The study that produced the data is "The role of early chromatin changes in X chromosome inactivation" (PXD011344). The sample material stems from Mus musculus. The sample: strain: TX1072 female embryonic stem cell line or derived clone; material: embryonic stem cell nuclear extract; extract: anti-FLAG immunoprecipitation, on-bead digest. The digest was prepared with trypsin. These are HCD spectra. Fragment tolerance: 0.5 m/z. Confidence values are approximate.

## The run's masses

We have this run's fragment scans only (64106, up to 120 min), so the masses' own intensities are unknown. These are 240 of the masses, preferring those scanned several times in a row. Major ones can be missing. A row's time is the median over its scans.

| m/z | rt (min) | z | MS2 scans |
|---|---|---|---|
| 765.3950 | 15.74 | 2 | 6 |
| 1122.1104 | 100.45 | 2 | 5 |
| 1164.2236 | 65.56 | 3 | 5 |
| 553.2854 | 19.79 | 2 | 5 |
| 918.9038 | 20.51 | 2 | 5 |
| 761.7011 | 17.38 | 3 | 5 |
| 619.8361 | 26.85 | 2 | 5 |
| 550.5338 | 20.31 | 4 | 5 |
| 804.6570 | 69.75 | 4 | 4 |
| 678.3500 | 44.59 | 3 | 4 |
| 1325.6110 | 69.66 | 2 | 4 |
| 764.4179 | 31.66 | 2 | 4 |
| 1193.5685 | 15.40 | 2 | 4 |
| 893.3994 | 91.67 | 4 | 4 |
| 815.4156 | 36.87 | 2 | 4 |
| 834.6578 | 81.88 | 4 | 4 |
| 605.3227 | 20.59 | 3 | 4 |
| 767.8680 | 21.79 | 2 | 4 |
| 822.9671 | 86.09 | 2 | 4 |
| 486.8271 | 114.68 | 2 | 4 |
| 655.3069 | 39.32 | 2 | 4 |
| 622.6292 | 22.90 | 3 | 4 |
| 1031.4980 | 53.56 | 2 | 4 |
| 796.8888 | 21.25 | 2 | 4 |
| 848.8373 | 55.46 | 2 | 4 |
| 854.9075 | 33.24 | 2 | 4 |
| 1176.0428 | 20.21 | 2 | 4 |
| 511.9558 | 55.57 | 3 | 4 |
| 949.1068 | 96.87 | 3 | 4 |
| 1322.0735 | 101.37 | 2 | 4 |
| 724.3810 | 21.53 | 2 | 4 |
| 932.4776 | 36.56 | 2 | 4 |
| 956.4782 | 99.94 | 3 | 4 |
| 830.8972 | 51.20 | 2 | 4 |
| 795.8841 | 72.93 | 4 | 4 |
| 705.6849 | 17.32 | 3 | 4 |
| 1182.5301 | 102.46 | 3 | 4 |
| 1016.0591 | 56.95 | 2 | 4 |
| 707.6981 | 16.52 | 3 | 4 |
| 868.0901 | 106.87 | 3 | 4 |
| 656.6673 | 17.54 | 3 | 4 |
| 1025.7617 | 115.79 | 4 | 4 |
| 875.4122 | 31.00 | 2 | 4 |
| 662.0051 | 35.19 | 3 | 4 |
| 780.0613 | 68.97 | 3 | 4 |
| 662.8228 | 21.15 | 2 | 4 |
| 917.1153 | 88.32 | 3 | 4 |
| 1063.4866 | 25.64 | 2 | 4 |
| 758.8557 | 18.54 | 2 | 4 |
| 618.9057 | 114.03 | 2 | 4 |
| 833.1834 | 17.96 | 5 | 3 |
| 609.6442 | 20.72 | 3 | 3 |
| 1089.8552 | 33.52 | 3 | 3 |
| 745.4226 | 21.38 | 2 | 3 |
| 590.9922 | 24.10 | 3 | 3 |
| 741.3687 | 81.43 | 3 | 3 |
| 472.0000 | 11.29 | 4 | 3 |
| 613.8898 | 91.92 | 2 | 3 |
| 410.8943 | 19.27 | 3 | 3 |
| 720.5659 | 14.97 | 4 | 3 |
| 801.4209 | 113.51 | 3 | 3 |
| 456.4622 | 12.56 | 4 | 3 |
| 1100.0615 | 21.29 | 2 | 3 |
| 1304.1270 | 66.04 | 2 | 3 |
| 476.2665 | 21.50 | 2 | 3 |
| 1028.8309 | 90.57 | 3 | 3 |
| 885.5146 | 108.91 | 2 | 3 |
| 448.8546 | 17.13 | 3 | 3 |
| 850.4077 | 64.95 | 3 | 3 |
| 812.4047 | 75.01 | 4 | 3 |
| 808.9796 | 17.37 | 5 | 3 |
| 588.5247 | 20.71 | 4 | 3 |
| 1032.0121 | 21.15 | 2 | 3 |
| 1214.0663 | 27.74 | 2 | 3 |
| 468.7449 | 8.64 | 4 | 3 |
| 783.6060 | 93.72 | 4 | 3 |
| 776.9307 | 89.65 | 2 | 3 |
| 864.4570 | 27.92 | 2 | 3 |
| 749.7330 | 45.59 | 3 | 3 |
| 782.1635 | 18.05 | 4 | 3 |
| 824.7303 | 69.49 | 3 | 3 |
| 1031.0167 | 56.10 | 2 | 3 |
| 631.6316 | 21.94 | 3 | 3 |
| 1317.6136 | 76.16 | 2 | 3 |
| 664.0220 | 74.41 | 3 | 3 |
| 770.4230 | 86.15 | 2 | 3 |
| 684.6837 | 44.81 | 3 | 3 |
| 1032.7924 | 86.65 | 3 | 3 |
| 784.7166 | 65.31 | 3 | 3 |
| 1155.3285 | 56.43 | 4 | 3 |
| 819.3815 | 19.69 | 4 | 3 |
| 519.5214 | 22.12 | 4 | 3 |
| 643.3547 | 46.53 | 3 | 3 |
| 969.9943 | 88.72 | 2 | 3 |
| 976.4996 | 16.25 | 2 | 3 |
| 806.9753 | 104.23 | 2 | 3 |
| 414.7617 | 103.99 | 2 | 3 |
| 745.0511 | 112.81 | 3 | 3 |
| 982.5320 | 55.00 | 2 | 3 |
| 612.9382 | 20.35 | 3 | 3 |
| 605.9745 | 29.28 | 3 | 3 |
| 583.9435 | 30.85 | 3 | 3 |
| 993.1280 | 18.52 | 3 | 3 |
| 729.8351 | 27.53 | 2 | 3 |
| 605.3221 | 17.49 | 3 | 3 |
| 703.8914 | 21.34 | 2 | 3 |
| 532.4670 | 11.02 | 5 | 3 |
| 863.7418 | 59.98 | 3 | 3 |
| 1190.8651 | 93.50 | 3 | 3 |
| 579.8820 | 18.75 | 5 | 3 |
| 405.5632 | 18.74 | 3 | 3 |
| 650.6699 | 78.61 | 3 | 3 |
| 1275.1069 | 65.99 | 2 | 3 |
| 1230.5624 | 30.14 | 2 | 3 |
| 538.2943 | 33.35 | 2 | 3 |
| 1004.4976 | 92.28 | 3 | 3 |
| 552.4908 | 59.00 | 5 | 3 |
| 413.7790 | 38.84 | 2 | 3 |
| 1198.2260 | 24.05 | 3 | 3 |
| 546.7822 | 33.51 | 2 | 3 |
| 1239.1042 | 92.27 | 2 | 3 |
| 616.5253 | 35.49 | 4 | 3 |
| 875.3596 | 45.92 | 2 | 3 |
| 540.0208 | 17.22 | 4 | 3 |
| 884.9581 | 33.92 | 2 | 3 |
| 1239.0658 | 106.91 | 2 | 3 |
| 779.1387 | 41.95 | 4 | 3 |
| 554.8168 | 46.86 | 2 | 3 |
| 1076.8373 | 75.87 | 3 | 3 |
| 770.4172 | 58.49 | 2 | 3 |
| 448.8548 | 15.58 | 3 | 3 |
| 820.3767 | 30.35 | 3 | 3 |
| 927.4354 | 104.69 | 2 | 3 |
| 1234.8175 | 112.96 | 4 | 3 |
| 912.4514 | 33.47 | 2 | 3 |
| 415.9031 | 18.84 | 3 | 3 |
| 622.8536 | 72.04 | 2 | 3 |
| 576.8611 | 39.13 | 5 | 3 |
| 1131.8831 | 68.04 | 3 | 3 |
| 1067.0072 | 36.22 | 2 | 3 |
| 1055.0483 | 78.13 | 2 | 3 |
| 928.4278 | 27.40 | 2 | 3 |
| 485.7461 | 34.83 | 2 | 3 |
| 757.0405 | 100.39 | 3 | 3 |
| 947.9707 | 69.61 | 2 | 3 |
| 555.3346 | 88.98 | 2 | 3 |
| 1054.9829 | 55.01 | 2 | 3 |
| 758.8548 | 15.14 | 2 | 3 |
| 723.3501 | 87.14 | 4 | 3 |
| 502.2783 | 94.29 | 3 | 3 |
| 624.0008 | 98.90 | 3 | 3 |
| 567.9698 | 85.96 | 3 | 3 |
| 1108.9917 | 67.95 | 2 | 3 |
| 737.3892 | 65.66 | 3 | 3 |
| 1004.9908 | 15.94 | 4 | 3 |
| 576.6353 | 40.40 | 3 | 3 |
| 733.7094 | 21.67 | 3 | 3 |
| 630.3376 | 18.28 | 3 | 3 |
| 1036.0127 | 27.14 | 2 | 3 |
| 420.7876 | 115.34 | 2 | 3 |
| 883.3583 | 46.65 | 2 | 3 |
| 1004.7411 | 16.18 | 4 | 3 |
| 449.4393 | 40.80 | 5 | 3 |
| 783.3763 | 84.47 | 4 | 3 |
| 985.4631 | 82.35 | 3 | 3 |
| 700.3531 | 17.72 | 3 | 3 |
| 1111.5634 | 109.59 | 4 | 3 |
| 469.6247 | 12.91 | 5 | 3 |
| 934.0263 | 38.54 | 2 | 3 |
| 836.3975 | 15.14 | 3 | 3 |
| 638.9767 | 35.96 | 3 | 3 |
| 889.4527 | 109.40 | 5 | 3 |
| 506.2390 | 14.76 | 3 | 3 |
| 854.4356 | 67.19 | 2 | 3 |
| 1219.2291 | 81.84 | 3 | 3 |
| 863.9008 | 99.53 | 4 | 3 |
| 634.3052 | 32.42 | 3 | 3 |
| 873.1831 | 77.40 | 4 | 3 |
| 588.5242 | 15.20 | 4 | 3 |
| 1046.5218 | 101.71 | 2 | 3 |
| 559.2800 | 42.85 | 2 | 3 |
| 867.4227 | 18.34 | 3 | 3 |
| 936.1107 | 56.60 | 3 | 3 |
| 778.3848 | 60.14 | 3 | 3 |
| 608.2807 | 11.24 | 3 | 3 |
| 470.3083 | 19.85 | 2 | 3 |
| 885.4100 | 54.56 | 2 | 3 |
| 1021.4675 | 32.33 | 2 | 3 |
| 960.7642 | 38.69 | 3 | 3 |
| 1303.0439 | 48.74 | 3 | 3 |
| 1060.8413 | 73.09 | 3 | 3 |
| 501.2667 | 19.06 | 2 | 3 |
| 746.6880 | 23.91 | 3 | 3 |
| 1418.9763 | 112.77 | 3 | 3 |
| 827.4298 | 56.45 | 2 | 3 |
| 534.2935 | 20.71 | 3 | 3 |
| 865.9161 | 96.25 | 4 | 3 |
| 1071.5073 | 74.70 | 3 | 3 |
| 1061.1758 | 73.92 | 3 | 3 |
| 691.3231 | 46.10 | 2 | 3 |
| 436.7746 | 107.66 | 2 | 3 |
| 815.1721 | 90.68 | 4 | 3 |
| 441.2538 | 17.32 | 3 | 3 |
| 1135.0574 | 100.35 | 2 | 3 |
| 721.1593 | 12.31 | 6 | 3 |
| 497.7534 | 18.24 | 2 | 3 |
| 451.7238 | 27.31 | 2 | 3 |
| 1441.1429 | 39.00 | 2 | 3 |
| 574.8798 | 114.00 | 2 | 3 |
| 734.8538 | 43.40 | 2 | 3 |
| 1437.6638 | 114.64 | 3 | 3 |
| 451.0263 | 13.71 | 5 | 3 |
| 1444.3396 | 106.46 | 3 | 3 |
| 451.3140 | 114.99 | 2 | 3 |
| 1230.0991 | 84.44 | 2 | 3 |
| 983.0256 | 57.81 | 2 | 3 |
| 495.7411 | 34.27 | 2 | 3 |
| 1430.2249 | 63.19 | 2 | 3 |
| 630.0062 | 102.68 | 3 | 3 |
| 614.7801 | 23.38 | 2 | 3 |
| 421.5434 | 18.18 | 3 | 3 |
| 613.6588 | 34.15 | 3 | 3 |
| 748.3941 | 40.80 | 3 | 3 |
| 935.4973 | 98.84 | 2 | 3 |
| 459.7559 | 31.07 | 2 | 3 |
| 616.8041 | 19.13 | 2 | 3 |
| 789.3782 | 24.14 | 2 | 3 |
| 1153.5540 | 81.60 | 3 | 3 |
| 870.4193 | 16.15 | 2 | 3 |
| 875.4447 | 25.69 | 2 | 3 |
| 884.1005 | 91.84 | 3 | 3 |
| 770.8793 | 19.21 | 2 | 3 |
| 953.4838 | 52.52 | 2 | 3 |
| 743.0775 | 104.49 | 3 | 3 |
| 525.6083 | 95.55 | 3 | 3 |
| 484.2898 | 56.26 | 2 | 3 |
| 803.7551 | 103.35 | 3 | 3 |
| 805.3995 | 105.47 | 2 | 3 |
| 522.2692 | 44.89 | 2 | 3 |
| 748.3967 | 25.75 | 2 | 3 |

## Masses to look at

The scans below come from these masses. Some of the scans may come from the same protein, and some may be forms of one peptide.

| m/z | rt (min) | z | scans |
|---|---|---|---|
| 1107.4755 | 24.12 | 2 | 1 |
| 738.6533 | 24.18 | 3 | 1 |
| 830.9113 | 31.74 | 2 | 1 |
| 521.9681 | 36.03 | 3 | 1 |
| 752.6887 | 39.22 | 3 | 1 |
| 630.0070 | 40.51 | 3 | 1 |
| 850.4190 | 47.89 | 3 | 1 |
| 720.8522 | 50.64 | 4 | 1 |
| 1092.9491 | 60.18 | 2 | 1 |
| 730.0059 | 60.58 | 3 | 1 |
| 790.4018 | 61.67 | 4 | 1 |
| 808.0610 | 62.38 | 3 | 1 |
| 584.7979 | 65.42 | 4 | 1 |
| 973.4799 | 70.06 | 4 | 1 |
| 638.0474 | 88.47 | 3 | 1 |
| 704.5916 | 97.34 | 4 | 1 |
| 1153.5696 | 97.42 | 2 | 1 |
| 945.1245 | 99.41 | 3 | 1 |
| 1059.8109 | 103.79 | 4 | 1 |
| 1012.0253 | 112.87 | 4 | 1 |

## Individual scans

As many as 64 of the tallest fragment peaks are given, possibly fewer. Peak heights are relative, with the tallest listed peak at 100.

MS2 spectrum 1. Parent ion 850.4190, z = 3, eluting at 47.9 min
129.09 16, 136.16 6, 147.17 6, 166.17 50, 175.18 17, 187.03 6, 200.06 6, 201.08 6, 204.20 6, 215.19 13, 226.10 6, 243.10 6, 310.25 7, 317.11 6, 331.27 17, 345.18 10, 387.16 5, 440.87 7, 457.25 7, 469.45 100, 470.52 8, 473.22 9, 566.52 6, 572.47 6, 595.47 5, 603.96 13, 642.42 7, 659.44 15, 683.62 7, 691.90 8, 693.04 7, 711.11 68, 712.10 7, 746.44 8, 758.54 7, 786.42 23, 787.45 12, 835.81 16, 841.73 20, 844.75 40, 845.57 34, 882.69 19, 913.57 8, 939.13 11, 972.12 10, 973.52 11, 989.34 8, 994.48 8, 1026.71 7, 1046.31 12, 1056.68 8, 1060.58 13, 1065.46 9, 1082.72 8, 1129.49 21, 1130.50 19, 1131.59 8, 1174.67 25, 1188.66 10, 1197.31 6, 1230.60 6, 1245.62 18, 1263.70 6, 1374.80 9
Interpreted peaks: 175.18 is y1+; 331.27 is y2+; 166.17 is y2++; 469.45 is y8++; 603.96 is y11++; 711.11 is y13++; 882.69 is y16++; 939.13 is y17++; 659.44 is y18+++; 1046.31 is y19++; 1174.67 is y21++; 786.42 is b7+; 1129.49 is b10+; 1230.60 is b11+; 835.81 is b16++; 758.54 is a7+; 691.90 is b13-H2O++ or y19-H2O+++; 844.75 is precursor-H2O+++; 136.16 is Imm-Y; 787.45 is b7+ isotope
Sequence: SNTRDVIPMDTLGPDGYATVDRR
Posterior probability: 99%
Other contenders: none found

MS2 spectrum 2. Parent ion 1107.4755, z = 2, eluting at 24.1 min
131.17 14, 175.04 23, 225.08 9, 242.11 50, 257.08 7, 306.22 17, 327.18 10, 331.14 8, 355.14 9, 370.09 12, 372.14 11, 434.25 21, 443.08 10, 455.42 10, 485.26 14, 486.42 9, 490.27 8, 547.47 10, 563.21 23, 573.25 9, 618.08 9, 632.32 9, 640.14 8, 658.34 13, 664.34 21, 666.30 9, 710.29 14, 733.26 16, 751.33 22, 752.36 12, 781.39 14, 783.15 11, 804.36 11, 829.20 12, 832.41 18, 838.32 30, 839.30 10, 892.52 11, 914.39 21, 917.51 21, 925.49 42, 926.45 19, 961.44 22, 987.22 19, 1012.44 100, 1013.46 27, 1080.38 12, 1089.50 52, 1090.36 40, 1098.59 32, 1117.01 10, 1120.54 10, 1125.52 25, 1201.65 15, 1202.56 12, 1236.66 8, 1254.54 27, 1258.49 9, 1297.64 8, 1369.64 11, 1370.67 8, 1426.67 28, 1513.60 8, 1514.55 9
Interpreted peaks: 175.04 is y1+; 306.22 is y2+; 434.25 is y3+; 563.21 is y4+; 664.34 is y5+; 751.33 is y6+; 838.32 is y7+; 925.49 is y8+; 1012.44 is y9+; 1125.52 is y10+; 1254.54 is y11+; 1369.64 is y12+; 1426.67 is y13+; 1513.60 is y14+; 242.11 is b2+; 370.09 is b3+; 485.26 is b4+; 1089.50 is b10+; 1202.56 is b11+; 733.26 is y6-H2O+; 1236.66 is y11-H2O+; 225.08 is b2-NH3+; 1098.59 is precursor-H2O++; 752.36 is y6+ isotope; 839.30 is y7+ isotope; 926.45 is y8+ isotope; 1013.46 is y9+ isotope; 1090.36 is b10+ isotope; 1370.67 is y12+ isotope
Sequence: IQQDSESGDELSSSSTEQMR
Posterior probability: 99%
Other contenders: none found

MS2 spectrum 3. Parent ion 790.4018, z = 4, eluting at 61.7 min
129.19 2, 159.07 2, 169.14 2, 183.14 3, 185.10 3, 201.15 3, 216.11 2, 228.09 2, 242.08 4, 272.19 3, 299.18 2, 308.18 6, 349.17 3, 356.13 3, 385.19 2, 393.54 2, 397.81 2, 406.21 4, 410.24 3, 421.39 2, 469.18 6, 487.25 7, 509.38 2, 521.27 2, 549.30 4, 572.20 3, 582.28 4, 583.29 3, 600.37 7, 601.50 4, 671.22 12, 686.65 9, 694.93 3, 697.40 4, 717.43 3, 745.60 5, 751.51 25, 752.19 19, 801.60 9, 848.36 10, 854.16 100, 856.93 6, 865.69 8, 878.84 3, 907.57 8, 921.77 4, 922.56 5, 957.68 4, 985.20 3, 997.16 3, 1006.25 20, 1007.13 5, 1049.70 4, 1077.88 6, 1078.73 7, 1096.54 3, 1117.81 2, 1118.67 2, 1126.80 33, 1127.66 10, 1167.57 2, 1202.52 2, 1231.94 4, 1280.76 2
Interpreted peaks: 406.21 is y4+; 521.27 is y5+; 1202.52 is y10+; 752.19 is y13++; 801.60 is y14++; 865.69 is y15++; 957.68 is y17++; 1006.25 is y18++; 671.22 is y18+++; 1049.70 is y19++; 1126.80 is y21++; 751.51 is y21+++; 854.16 is y24+++; 201.15 is b2+; 487.25 is b5+; 600.37 is b6+; 697.40 is b7+; 907.57 is b9+; 183.14 is b2-H2O+; 469.18 is b5-H2O+; 582.28 is b6-H2O+; 159.07 is Imm-W
Sequence: ISQSALPPLPGSPAIQVNGEWETHKDSSGR
Posterior probability: 99%
Other contenders: none found

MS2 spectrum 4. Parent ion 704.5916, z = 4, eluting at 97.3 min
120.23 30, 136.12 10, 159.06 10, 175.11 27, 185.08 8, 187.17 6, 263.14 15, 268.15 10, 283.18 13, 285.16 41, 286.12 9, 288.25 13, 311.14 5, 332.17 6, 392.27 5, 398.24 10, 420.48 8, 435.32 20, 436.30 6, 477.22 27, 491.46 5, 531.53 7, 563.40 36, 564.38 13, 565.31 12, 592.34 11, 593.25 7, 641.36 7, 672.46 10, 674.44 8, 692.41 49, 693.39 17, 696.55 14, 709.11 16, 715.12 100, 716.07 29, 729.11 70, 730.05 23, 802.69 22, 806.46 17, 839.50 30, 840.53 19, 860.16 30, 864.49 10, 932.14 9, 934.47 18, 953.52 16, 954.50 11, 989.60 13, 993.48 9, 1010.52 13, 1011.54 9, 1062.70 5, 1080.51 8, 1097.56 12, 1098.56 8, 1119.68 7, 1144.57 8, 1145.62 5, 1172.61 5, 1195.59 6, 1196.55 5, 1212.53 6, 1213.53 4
Interpreted peaks: 175.11 is y1+; 288.25 is y2+; 435.32 is y3+; 563.40 is y4+; 692.41 is y5+; 839.50 is y6+; 420.48 is y6++; 953.52 is y7+; 477.22 is y7++; 1010.52 is y8+; 1097.56 is y9+; 1212.53 is y10+; 285.16 is b2+; 398.24 is b3+; 864.49 is b7+; 672.46 is b12++; 729.11 is b13++; 802.69 is b14++; 860.16 is b15++; 932.14 is b17++; 1062.70 is b19++; 674.44 is y5-H2O+; 993.48 is y8-NH3+; 1080.51 is y9-NH3+; 1195.59 is y10-NH3+; 1172.61 is b10-NH3+; 436.30 is y3+ isotope; 564.38 is y4+ isotope; 693.39 is y5+ isotope; 840.53 is y6+ isotope; 954.50 is y7+ isotope; 1011.54 is y8+ isotope; 1098.56 is y9+ isotope; 1196.55 is y10-NH3+ isotope; 1213.53 is y10+ isotope
Sequence: FHLDLTHPVED(-h2o)GIFDSGNFEQFLR
Posterior probability: 45%
Other contenders: FHLDLTHPVE(-h2o)DGIFDSGNFEQFLR - 25%; FHLD(-h2o)LTHPVEDGIFDSGNFEQFLR - 10%; FHLDLT(-h2o)HPVEDGIFDSGNFEQFLR - 5%
The peaks do not settle the modification site.

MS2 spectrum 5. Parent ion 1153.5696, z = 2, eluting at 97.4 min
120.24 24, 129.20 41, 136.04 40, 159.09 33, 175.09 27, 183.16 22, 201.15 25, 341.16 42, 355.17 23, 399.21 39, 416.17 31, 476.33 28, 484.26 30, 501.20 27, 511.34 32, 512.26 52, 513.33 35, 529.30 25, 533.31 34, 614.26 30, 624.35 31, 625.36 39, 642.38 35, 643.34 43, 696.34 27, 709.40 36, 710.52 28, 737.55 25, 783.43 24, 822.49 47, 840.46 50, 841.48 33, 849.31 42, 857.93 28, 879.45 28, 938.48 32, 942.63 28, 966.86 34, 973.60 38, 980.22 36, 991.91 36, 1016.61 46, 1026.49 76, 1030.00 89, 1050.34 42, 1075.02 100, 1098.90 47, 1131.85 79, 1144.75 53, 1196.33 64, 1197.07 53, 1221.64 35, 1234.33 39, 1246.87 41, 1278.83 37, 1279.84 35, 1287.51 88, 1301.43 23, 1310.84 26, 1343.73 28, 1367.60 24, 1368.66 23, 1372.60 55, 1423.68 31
Interpreted peaks: 709.40 is y5+; 822.49 is y6+; 1221.64 is y10+; 1423.68 is y12+; 416.17 is b4+; 529.30 is b5+; 642.38 is b6+; 129.20 is y1-H2O+; 399.21 is b4-NH3+; 511.34 is b5-H2O+; 512.26 is b5-NH3+; 624.35 is b6-H2O+; 625.36 is b6-NH3+; 737.55 is b7-H2O+; 1367.60 is b13-H2O+; 501.20 is a5+; 614.26 is a6+; 942.63 is a9+; 1144.75 is precursor-H2O++; 120.24 is Imm-F; 159.09 is Imm-W
Sequence: QGTELLIQSDNDAVINDWFK
Posterior probability: 90%
Other contenders: none found

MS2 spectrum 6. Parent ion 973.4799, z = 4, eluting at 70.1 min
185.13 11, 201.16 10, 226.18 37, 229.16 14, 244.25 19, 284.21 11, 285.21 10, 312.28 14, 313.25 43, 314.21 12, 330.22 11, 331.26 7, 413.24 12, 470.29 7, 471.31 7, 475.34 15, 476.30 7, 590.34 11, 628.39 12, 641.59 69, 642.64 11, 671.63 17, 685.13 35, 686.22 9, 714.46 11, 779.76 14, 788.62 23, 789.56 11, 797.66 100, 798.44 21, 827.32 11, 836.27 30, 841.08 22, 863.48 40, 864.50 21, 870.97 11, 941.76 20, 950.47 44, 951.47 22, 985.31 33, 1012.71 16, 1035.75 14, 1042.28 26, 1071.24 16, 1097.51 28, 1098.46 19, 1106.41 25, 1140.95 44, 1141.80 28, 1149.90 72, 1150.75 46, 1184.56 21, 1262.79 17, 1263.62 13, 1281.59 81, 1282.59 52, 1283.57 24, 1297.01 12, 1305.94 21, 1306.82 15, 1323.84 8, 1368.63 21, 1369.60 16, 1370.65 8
Interpreted peaks: 244.25 is y2+; 331.26 is y3+; 475.34 is y5+; 863.48 is y9+; 950.47 is y10+; 1097.51 is y11+; 1184.56 is y12+; 1281.59 is y13+; 641.59 is y13++; 1368.63 is y14+; 685.13 is y14++; 797.66 is y16++; 841.08 is y17++; 229.16 is b2+; 330.22 is b3+; 779.76 is b14++; 836.27 is b15++; 1042.28 is b18++; 1106.41 is b20++; 1149.90 is b21++; 1305.94 is b24++; 870.97 is b24+++; 226.18 is y2-H2O+; 313.25 is y3-H2O+; 312.28 is b3-H2O+; 201.16 is a2+; 590.34 is y6+ or b5+; 864.50 is y9+ isotope; 951.47 is y10+ isotope; 1098.46 is y11+ isotope; 1282.59 is y13+ isotope; 1369.60 is y14+ isotope
Sequence: EVTPYIKKPSLVSDLPWEGASPQSPSFSGSEDSGSPK
Posterior probability: 99%
Other contenders: none found

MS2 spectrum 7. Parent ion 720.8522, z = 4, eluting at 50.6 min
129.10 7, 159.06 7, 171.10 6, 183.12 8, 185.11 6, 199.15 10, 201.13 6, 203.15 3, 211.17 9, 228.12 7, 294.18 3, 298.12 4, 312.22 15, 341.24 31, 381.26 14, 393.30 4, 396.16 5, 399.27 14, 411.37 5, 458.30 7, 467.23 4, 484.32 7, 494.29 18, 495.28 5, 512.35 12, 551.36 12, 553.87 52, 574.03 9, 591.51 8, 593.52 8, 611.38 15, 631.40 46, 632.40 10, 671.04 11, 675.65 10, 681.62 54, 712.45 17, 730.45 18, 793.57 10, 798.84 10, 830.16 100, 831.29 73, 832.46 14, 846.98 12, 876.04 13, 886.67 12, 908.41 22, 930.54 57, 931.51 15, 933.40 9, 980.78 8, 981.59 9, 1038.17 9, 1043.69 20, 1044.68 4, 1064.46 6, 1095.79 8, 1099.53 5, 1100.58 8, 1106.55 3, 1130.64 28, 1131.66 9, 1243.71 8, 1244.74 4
Interpreted peaks: 396.16 is y7++; 1106.55 is y10+; 675.65 is y12++; 830.16 is y15++; 886.67 is y16++; 591.51 is y16+++; 980.78 is y18++; 1038.17 is y19++; 1095.79 is y20++; 798.84 is y22+++; 846.98 is y24+++; 876.04 is y25+++; 908.41 is y26+++; 159.06 is b2+; 228.12 is a3+; 553.87 is y15+++ or y10++
Sequence: GTPSSGGFDDSTLPLVDKSLDGEKSNTR
Posterior probability: 99%
Other contenders: none found

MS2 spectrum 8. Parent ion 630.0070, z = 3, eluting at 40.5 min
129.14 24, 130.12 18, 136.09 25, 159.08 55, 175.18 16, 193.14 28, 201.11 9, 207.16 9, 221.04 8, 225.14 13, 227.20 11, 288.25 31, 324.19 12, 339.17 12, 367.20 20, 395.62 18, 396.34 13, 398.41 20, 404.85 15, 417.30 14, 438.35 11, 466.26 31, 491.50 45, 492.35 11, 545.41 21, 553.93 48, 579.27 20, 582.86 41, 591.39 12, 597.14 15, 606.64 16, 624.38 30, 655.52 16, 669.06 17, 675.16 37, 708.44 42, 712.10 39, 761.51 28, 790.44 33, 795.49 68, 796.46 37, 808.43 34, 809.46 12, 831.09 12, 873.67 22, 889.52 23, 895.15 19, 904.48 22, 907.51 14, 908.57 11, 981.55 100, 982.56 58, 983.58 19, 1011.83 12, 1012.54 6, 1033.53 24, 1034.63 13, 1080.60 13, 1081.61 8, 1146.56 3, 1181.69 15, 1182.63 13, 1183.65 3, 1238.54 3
Interpreted peaks: 175.18 is y1+; 288.25 is y2+; 417.30 is y3+; 545.41 is y4+; 708.44 is y5+; 795.49 is y6+; 398.41 is y6++; 981.55 is y7+; 1080.60 is y8+; 1181.69 is y9+; 655.52 is y10++; 712.10 is y11++; 761.51 is y12++; 553.93 is y13+++; 873.67 is y14++; 606.64 is y15+++; 367.20 is b4+; 466.26 is b5+; 579.27 is b6+; 808.43 is b8+; 404.85 is b8++; 907.51 is b9+; 790.44 is b8-H2O+; 889.52 is b9-H2O+; 339.17 is a4+; 491.50 is b13+++ or y7++; 624.38 is precursor-H2O+++; 136.09 is Imm-Y; 159.08 is Imm-W; 796.46 is y6+ isotope; 809.46 is b8+ isotope; 982.56 is y7+ isotope; 1081.61 is y8+ isotope; 1182.63 is y9+ isotope
Sequence: AASHVLQTVWSYKELR
Posterior probability: 99%
Other contenders: none found

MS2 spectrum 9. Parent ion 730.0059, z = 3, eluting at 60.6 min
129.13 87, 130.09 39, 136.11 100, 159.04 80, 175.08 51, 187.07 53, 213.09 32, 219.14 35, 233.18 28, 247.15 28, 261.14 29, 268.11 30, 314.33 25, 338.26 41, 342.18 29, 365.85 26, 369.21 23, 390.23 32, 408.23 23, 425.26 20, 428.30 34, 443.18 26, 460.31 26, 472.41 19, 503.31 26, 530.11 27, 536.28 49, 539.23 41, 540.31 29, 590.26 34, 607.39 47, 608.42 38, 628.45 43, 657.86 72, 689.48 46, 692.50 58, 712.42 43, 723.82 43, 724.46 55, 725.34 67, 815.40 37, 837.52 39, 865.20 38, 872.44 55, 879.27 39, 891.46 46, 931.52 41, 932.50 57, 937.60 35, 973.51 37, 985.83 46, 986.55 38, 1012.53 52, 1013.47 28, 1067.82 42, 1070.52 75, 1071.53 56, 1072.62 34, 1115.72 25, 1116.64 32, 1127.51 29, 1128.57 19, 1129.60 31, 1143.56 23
Interpreted peaks: 175.08 is y1+; 425.26 is y3+; 539.23 is y4+; 725.34 is y5+; 872.44 is y6+; 973.51 is y7+; 1070.52 is y8+; 408.23 is y3-NH3+; 723.82 is precursor-H2O+++; 136.11 is Imm-Y; 159.04 is Imm-W; 1071.53 is y8+ isotope
Sequence: LGSPDSTSPSTSPTFWNYSR picked at isotope +1
Posterior probability: 90%
Other contenders: none found

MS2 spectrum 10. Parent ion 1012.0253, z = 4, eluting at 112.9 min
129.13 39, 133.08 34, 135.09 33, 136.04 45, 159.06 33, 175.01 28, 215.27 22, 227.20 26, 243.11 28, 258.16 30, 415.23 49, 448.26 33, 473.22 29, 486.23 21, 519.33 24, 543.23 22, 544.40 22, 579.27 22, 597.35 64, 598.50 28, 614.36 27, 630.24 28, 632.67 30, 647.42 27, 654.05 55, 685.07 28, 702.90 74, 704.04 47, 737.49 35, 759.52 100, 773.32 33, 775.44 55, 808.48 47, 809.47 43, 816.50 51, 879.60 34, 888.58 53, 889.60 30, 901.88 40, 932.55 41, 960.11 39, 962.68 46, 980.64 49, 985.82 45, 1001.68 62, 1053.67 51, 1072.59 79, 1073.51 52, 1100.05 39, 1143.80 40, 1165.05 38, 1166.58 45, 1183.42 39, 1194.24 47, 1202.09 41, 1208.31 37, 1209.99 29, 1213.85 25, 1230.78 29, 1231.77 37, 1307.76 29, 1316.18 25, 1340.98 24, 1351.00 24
Interpreted peaks: 448.26 is y4+; 647.42 is y6+; 775.44 is y7+; 888.58 is y8+; 1001.68 is y9+; 1072.59 is y10+; 1143.80 is y11+; 1230.78 is y12+; 159.06 is b2+; 258.16 is b3+; 702.90 is b14++; 759.52 is b15++; 1351.00 is b26++; 129.13 is y1-H2O+; 1213.85 is y12-NH3+; 519.33 is y5+ or b6+; 889.60 is y8+ isotope; 1073.51 is y10+ isotope
Sequence: TGVACSVSQAQKDELILEGNDIELVSNSAALIQQATTVK picked at isotope +1
Posterior probability: 60%
Other contenders: TGVACSVSQAQKDELILEGN(deam)DIELVSNSAALIQQATTVK - 10%; TGVACSVSQ(deam)AQKDELILEGNDIELVSNSAALIQQATTVK - 5%

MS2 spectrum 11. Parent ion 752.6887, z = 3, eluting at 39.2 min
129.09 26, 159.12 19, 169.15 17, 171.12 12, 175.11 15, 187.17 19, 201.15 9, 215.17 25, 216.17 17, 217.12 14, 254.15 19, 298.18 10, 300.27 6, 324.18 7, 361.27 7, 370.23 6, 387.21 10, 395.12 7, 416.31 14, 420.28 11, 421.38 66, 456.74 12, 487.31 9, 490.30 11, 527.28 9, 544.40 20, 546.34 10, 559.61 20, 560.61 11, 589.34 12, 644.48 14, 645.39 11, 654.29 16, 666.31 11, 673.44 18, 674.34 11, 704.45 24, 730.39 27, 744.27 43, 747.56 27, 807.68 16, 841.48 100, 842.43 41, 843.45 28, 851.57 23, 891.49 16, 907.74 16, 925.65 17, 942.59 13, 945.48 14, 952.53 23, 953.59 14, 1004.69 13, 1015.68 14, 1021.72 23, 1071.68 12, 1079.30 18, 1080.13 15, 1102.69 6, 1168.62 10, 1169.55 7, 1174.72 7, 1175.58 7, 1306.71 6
Interpreted peaks: 361.27 is y3+; 490.30 is y4+; 589.34 is y5+; 704.45 is y6+; 851.57 is y7+; 952.53 is y8+; 1168.62 is y10+; 942.59 is y16++; 1021.72 is y18++; 1079.30 is y19++; 215.17 is b2+; 730.39 is b7+; 1175.58 is b11+; 187.17 is a2+; 953.59 is y8+ isotope; 1169.55 is y10+ isotope
Sequence: VDASTQKNDESETFDVELTK
Posterior probability: 99%
Other contenders: none found

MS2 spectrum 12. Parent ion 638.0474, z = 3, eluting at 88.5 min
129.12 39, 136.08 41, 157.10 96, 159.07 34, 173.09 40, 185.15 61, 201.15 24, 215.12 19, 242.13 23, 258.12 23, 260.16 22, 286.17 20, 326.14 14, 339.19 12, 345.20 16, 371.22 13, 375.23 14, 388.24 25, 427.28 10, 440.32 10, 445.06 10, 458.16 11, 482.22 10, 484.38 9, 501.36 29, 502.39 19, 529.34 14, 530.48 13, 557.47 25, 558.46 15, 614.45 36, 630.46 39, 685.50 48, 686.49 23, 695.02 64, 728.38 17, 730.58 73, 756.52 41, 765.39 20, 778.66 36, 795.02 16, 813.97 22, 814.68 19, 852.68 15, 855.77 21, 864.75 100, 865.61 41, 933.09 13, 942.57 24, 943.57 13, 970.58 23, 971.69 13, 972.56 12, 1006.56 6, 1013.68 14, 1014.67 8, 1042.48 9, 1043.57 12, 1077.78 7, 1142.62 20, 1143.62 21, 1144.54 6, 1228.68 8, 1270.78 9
Interpreted peaks: 388.24 is y3+; 501.36 is y4+; 614.45 is y5+; 685.50 is y6+; 756.52 is y7+; 942.57 is y8+; 1013.68 is y9+; 1142.62 is y10+; 1270.78 is y11+; 728.38 is y13++; 778.66 is y14++; 813.97 is y15++; 864.75 is y16++; 185.15 is b2+; 286.17 is b3+; 458.16 is b5+; 529.34 is b6+; 970.58 is b10+; 129.12 is y1-H2O+; 371.22 is y3-NH3+; 484.38 is y4-NH3+; 339.19 is b4-H2O+; 440.32 is b5-H2O+; 157.10 is a2+; 258.12 is y2-NH3+ or a3+; 159.07 is Imm-W; 686.49 is y6+ isotope; 943.57 is y8+ isotope; 971.69 is b10+ isotope; 1014.67 is y9+ isotope
Sequence: AITATALKEAWAAIILQK
Posterior probability: 98%
Other contenders: none found

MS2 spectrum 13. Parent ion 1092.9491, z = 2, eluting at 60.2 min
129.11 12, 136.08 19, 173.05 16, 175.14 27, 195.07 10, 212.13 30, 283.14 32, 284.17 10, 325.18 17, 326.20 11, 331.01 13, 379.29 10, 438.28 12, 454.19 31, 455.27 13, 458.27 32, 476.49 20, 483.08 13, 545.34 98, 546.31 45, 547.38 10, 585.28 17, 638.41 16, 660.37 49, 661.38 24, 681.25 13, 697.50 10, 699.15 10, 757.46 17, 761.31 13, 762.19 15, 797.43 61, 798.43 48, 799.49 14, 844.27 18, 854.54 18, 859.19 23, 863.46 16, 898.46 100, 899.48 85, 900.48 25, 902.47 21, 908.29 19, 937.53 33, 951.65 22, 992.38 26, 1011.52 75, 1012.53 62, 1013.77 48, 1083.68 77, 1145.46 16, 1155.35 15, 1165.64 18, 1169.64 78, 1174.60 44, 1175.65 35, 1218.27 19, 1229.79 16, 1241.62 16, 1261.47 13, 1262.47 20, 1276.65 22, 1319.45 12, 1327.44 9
Interpreted peaks: 175.14 is y1+; 458.27 is y4+; 545.34 is y5+; 660.37 is y6+; 797.43 is y7+; 898.46 is y8+; 1011.52 is y9+; 1174.60 is y10+; 638.41 is y11++; 283.14 is a2+; 1083.68 is precursor-H2O++; 136.08 is Imm-Y; 546.31 is y5+ isotope; 661.38 is y6+ isotope; 1175.65 is y10+ isotope
Sequence: FYCDYCDTYLTHDSPSVR
Posterior probability: 99%
Other contenders: none found

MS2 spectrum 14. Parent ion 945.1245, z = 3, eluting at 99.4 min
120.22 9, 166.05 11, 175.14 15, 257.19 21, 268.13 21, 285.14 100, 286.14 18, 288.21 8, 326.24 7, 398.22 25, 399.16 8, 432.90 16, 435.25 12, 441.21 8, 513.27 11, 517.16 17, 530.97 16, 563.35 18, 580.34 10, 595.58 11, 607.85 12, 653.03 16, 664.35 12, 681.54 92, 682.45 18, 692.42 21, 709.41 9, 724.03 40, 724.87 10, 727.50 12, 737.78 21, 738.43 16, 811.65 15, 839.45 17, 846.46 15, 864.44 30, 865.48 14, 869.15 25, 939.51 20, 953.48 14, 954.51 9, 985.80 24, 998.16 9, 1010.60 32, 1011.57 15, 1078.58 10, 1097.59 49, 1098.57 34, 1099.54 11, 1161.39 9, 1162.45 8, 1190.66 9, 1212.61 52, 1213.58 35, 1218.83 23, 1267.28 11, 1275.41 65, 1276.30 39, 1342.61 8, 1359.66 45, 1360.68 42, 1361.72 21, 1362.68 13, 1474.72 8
Interpreted peaks: 175.14 is y1+; 288.21 is y2+; 435.25 is y3+; 563.35 is y4+; 692.42 is y5+; 839.45 is y6+; 953.48 is y7+; 1010.60 is y8+; 1097.59 is y9+; 1212.61 is y10+; 1359.66 is y11+; 985.80 is y17++; 1161.39 is y20++; 1218.83 is y21++; 1275.41 is y22++; 285.14 is b2+; 398.22 is b3+; 513.27 is b4+; 727.50 is b6+; 864.44 is b7+; 432.90 is b7++; 530.97 is b9++; 595.58 is b10++; 653.03 is b11++; 681.54 is b12++; 1474.72 is b13+; 737.78 is b13++; 811.65 is b14++; 869.15 is b15++; 998.16 is b18++; 1342.61 is y11-NH3+; 709.41 is b6-H2O+; 846.46 is b7-H2O+; 257.19 is a2+ or b4++; 939.51 is precursor-H2O+++; 399.16 is b3+ isotope; 865.48 is b7+ isotope; 954.51 is y7+ isotope; 1011.57 is y8+ isotope; 1098.57 is y9+ isotope; 1213.58 is y10+ isotope; 1360.68 is y11+ isotope
Sequence: FHLDLTHPVEDGIFDSGNFEQFLR
Posterior probability: 99%
Other contenders: none found

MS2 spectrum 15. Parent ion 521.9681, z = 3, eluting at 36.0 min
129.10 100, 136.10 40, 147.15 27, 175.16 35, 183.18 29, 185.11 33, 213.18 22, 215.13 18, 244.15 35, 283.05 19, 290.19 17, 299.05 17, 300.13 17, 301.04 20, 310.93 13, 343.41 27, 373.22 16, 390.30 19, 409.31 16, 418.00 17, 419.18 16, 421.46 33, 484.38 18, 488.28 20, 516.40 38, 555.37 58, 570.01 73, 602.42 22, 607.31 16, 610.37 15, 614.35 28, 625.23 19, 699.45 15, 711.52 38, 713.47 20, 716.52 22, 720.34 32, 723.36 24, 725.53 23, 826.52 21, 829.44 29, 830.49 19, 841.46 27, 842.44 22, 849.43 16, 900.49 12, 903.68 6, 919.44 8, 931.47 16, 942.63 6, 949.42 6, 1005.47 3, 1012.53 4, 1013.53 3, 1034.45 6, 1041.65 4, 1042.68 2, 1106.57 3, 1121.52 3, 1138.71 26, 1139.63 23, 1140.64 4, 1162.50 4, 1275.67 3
Interpreted peaks: 147.15 is y1+; 244.15 is y2+; 607.31 is y5+; 841.46 is y7+; 421.46 is y7++; 1041.65 is y9+; 1138.71 is y10+; 570.01 is y10++; 418.00 is y11+++; 610.37 is b6+; 723.36 is b7+; 129.10 is y1-H2O+; 390.30 is y3-NH3+; 1121.52 is y10-NH3+; 409.31 is b4-NH3+; 136.10 is Imm-Y; 1042.68 is y9+ isotope; 1139.63 is y10+ isotope
Sequence: KSPLPSLPHSLYPK
Posterior probability: 99%
Other contenders: none found

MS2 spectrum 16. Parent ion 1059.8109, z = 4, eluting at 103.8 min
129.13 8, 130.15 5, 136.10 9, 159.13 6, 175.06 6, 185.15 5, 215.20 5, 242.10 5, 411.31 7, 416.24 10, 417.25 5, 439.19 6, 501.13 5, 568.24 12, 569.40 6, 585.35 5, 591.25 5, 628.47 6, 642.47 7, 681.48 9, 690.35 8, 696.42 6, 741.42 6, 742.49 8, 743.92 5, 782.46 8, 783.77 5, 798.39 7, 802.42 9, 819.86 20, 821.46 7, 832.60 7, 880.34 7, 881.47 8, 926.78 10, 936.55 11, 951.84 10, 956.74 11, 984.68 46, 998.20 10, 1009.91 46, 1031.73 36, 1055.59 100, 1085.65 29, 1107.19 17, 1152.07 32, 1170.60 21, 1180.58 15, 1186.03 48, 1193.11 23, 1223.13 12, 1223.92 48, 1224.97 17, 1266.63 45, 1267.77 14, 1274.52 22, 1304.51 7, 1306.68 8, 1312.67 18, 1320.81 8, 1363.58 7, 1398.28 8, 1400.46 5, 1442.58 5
Interpreted peaks: none
Sequence: no confident match

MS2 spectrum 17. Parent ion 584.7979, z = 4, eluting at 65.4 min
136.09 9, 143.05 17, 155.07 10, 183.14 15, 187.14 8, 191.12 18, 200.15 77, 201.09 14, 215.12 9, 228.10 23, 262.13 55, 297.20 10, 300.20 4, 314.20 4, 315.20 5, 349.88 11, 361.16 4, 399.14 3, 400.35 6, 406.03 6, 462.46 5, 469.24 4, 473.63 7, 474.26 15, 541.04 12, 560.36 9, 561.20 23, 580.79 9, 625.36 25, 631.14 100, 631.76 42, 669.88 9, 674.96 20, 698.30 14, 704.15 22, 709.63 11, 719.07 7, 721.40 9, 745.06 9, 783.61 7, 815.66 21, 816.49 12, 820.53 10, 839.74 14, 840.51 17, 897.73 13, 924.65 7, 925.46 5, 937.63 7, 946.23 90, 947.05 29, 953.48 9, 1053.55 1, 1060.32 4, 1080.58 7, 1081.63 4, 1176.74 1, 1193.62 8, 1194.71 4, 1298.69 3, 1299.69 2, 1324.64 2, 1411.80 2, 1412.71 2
Interpreted peaks: 262.13 is y2+; 474.26 is y4+; 561.20 is y5+; 698.30 is y6+; 349.88 is y6++; 1053.55 is y9+; 719.07 is y12++; 783.61 is y13++; 839.74 is y14++; 560.36 is y14+++; 897.73 is y15++; 946.23 is y16++; 631.14 is y16+++; 674.96 is y17+++; 228.10 is b2+; 315.20 is b3+; 721.40 is b19+++; 297.20 is b3-H2O+; 200.15 is a2+
Sequence: NLSMPDLENRLIELHSPDSR
Posterior probability: 98%
Other contenders: none found

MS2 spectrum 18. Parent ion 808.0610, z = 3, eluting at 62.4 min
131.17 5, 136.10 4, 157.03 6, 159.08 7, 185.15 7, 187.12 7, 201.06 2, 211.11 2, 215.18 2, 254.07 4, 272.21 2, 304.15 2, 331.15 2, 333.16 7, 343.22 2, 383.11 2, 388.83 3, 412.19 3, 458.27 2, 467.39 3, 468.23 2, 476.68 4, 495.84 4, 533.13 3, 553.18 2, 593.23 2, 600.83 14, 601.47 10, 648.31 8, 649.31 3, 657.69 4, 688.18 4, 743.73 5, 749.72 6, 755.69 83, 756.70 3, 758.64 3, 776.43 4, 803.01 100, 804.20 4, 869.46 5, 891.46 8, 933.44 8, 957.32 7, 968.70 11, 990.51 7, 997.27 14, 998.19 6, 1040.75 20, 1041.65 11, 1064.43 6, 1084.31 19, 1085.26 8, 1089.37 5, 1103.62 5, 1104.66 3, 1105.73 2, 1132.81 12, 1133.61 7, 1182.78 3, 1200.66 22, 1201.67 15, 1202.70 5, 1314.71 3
Compared with scan 7, the neutral mass is about 458.22 Da lighter. Shared peaks include that scan's b2+. Moved by the same mass, divided by the ion's charge: scan 7's y10+ to 648.31 (y6+ here), y15++ to 600.83 (y11++ here), y26+++ to 755.69 (y22+++ here).
Interpreted peaks: 333.16 is y3+; 648.31 is y6+; 776.43 is y7+; 388.83 is y7++; 891.46 is y8+; 990.51 is y9+; 1103.62 is y10+; 1200.66 is y11+; 600.83 is y11++; 968.70 is y18++; 997.27 is y19++; 1040.75 is y20++; 1084.31 is y21++; 1132.81 is y22++; 755.69 is y22+++; 159.08 is b2+; 343.22 is b4+; 412.19 is b5-H2O+; 131.17 is a2+; 649.31 is y6+ isotope; 1104.66 is y10+ isotope; 1201.67 is y11+ isotope
Sequence: GTPSSGGFDDSTLPLVDKSLDGEK
Posterior probability: 99%
Other contenders: none found

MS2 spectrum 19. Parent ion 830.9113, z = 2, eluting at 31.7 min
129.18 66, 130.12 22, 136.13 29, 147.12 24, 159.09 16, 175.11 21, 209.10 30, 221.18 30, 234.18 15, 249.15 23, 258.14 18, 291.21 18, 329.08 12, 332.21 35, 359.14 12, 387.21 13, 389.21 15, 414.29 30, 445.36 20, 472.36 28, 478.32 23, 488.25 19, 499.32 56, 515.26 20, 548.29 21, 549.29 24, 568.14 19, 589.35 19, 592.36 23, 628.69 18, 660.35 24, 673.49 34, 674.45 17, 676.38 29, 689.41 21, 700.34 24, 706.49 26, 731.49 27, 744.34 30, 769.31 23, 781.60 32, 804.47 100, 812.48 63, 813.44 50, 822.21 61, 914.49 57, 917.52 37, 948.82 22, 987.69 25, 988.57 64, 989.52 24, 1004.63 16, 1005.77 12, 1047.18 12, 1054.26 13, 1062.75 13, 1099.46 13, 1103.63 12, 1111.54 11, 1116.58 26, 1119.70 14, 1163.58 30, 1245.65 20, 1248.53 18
Interpreted peaks: 175.11 is y1+; 472.36 is y4+; 660.35 is y6+; 804.47 is y8+; 917.52 is y9+; 988.57 is y10+; 1116.58 is y11+; 1245.65 is y12+; 731.49 is y14++; 129.18 is b2+; 673.49 is b7+; 744.34 is b8+; 914.49 is b10+; 822.21 is precursor-H2O++; 674.45 is b7+ isotope; 989.52 is y10+ isotope
Sequence: AGASEEQALGSSTPSLR
Posterior probability: 99%
Other contenders: none found

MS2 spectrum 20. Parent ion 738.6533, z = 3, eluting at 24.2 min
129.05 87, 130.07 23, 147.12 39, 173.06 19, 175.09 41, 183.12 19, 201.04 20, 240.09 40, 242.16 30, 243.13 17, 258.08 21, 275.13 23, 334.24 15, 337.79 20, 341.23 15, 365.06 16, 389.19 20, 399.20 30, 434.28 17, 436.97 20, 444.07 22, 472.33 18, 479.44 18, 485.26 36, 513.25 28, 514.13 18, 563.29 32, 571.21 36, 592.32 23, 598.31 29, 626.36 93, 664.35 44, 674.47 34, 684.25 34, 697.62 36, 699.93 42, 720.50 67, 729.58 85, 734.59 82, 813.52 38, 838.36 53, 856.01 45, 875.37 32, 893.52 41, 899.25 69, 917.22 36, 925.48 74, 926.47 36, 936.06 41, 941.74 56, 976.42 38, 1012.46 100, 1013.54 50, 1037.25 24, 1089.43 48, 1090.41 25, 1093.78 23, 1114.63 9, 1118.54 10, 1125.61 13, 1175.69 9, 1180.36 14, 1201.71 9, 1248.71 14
The same neutral mass as scan 2, in a different charge state and at about the same time. Shared peaks include that scan's y1+, y3+, y4+, y5+, y7+, y8+, y9+ and y10+.
Interpreted peaks: 175.09 is y1+; 434.28 is y3+; 563.29 is y4+; 664.35 is y5+; 838.36 is y7+; 925.48 is y8+; 1012.46 is y9+; 1125.61 is y10+; 242.16 is b2+; 485.26 is b4+; 1089.43 is b10+; 684.25 is b6-NH3+; 926.47 is y8+ isotope; 1013.54 is y9+ isotope; 1090.41 is b10+ isotope
Sequence: IQQDSESGDELSSSSTEQMR
Posterior probability: 99%
Other contenders: none found

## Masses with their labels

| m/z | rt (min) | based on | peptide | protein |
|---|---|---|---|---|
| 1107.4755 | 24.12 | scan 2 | IQQDSESGDELSSSSTEQMR | Arhgap12 |
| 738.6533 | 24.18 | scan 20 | IQQDSESGDELSSSSTEQMR | Arhgap12 |
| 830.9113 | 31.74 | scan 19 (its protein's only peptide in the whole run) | AGASEEQALGSSTPSLR | Rtel1 (rests on one peptide) |
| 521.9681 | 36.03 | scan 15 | KSPLPSLPHSLYPK | Mpdz |
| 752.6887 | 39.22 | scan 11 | VDASTQKNDESETFDVELTK | Mpdz |
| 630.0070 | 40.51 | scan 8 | AASHVLQTVWSYKELR | Arvcf |
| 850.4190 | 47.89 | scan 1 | SNTRDVIPMDTLGPDGYATVDRR | Arvcf |
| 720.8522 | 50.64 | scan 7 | GTPSSGGFDDSTLPLVDKSLDGEKSNTR | Arvcf |
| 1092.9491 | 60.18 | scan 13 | FYCDYCDTYLTHDSPSVR | Snrpc |
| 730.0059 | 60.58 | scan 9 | LGSPDSTSPSTSPTFWNYSR picked at isotope +1 | Tmem209 |
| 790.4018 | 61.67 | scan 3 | ISQSALPPLPGSPAIQVNGEWETHKDSSGR | Arhgap12 |
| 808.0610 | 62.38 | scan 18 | GTPSSGGFDDSTLPLVDKSLDGEK | Arvcf |
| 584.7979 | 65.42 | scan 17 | NLSMPDLENRLIELHSPDSR | Sntb2 |
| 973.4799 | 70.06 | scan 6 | EVTPYIKKPSLVSDLPWEGASPQSPSFSGSEDSGSPK | Sntb2 |
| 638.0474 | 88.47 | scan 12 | AITATALKEAWAAIILQK | Myo5c |
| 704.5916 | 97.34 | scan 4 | FHLDLTHPVED(-h2o)GIFDSGNFEQFLR (site uncertain) | Rpl22l1 |
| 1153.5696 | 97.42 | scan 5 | QGTELLIQSDNDAVINDWFK | Arhgap12 |
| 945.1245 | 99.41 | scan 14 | FHLDLTHPVEDGIFDSGNFEQFLR | Rpl22l1 |
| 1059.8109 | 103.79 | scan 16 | unlabelled | - |
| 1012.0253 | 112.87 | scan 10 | TGVACSVSQAQKDELILEGNDIELVSNSAALIQQATTVK picked at isotope +1 (uncertain) | Rpl9, if the peptide is right |

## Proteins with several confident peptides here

- Scans 1, 7, 8 and 18: 4 peptides of Splicing regulator ARVCF (Arvcf, P98203). These scans cover residues 822-837 and 861-907 of its 962 residues.
- Scans 2, 3, 5 and 20: 3 peptides of Rho GTPase-activating protein 12 (Arhgap12, Q8C0D4). These scans cover residues 207-226, 249-278 and 541-560 of its 838 residues.
- Scans 6 and 17: 2 peptides of Beta-2-syntrophin (Sntb2, Q61235). These scans cover residues 179-215 and 236-255 of its 520 residues.
- Scans 11 and 15: 2 peptides of Multiple PDZ domain protein (Mpdz, Q8VBX6). These scans cover residues 364-383 and 1236-1249 of its 2055 residues.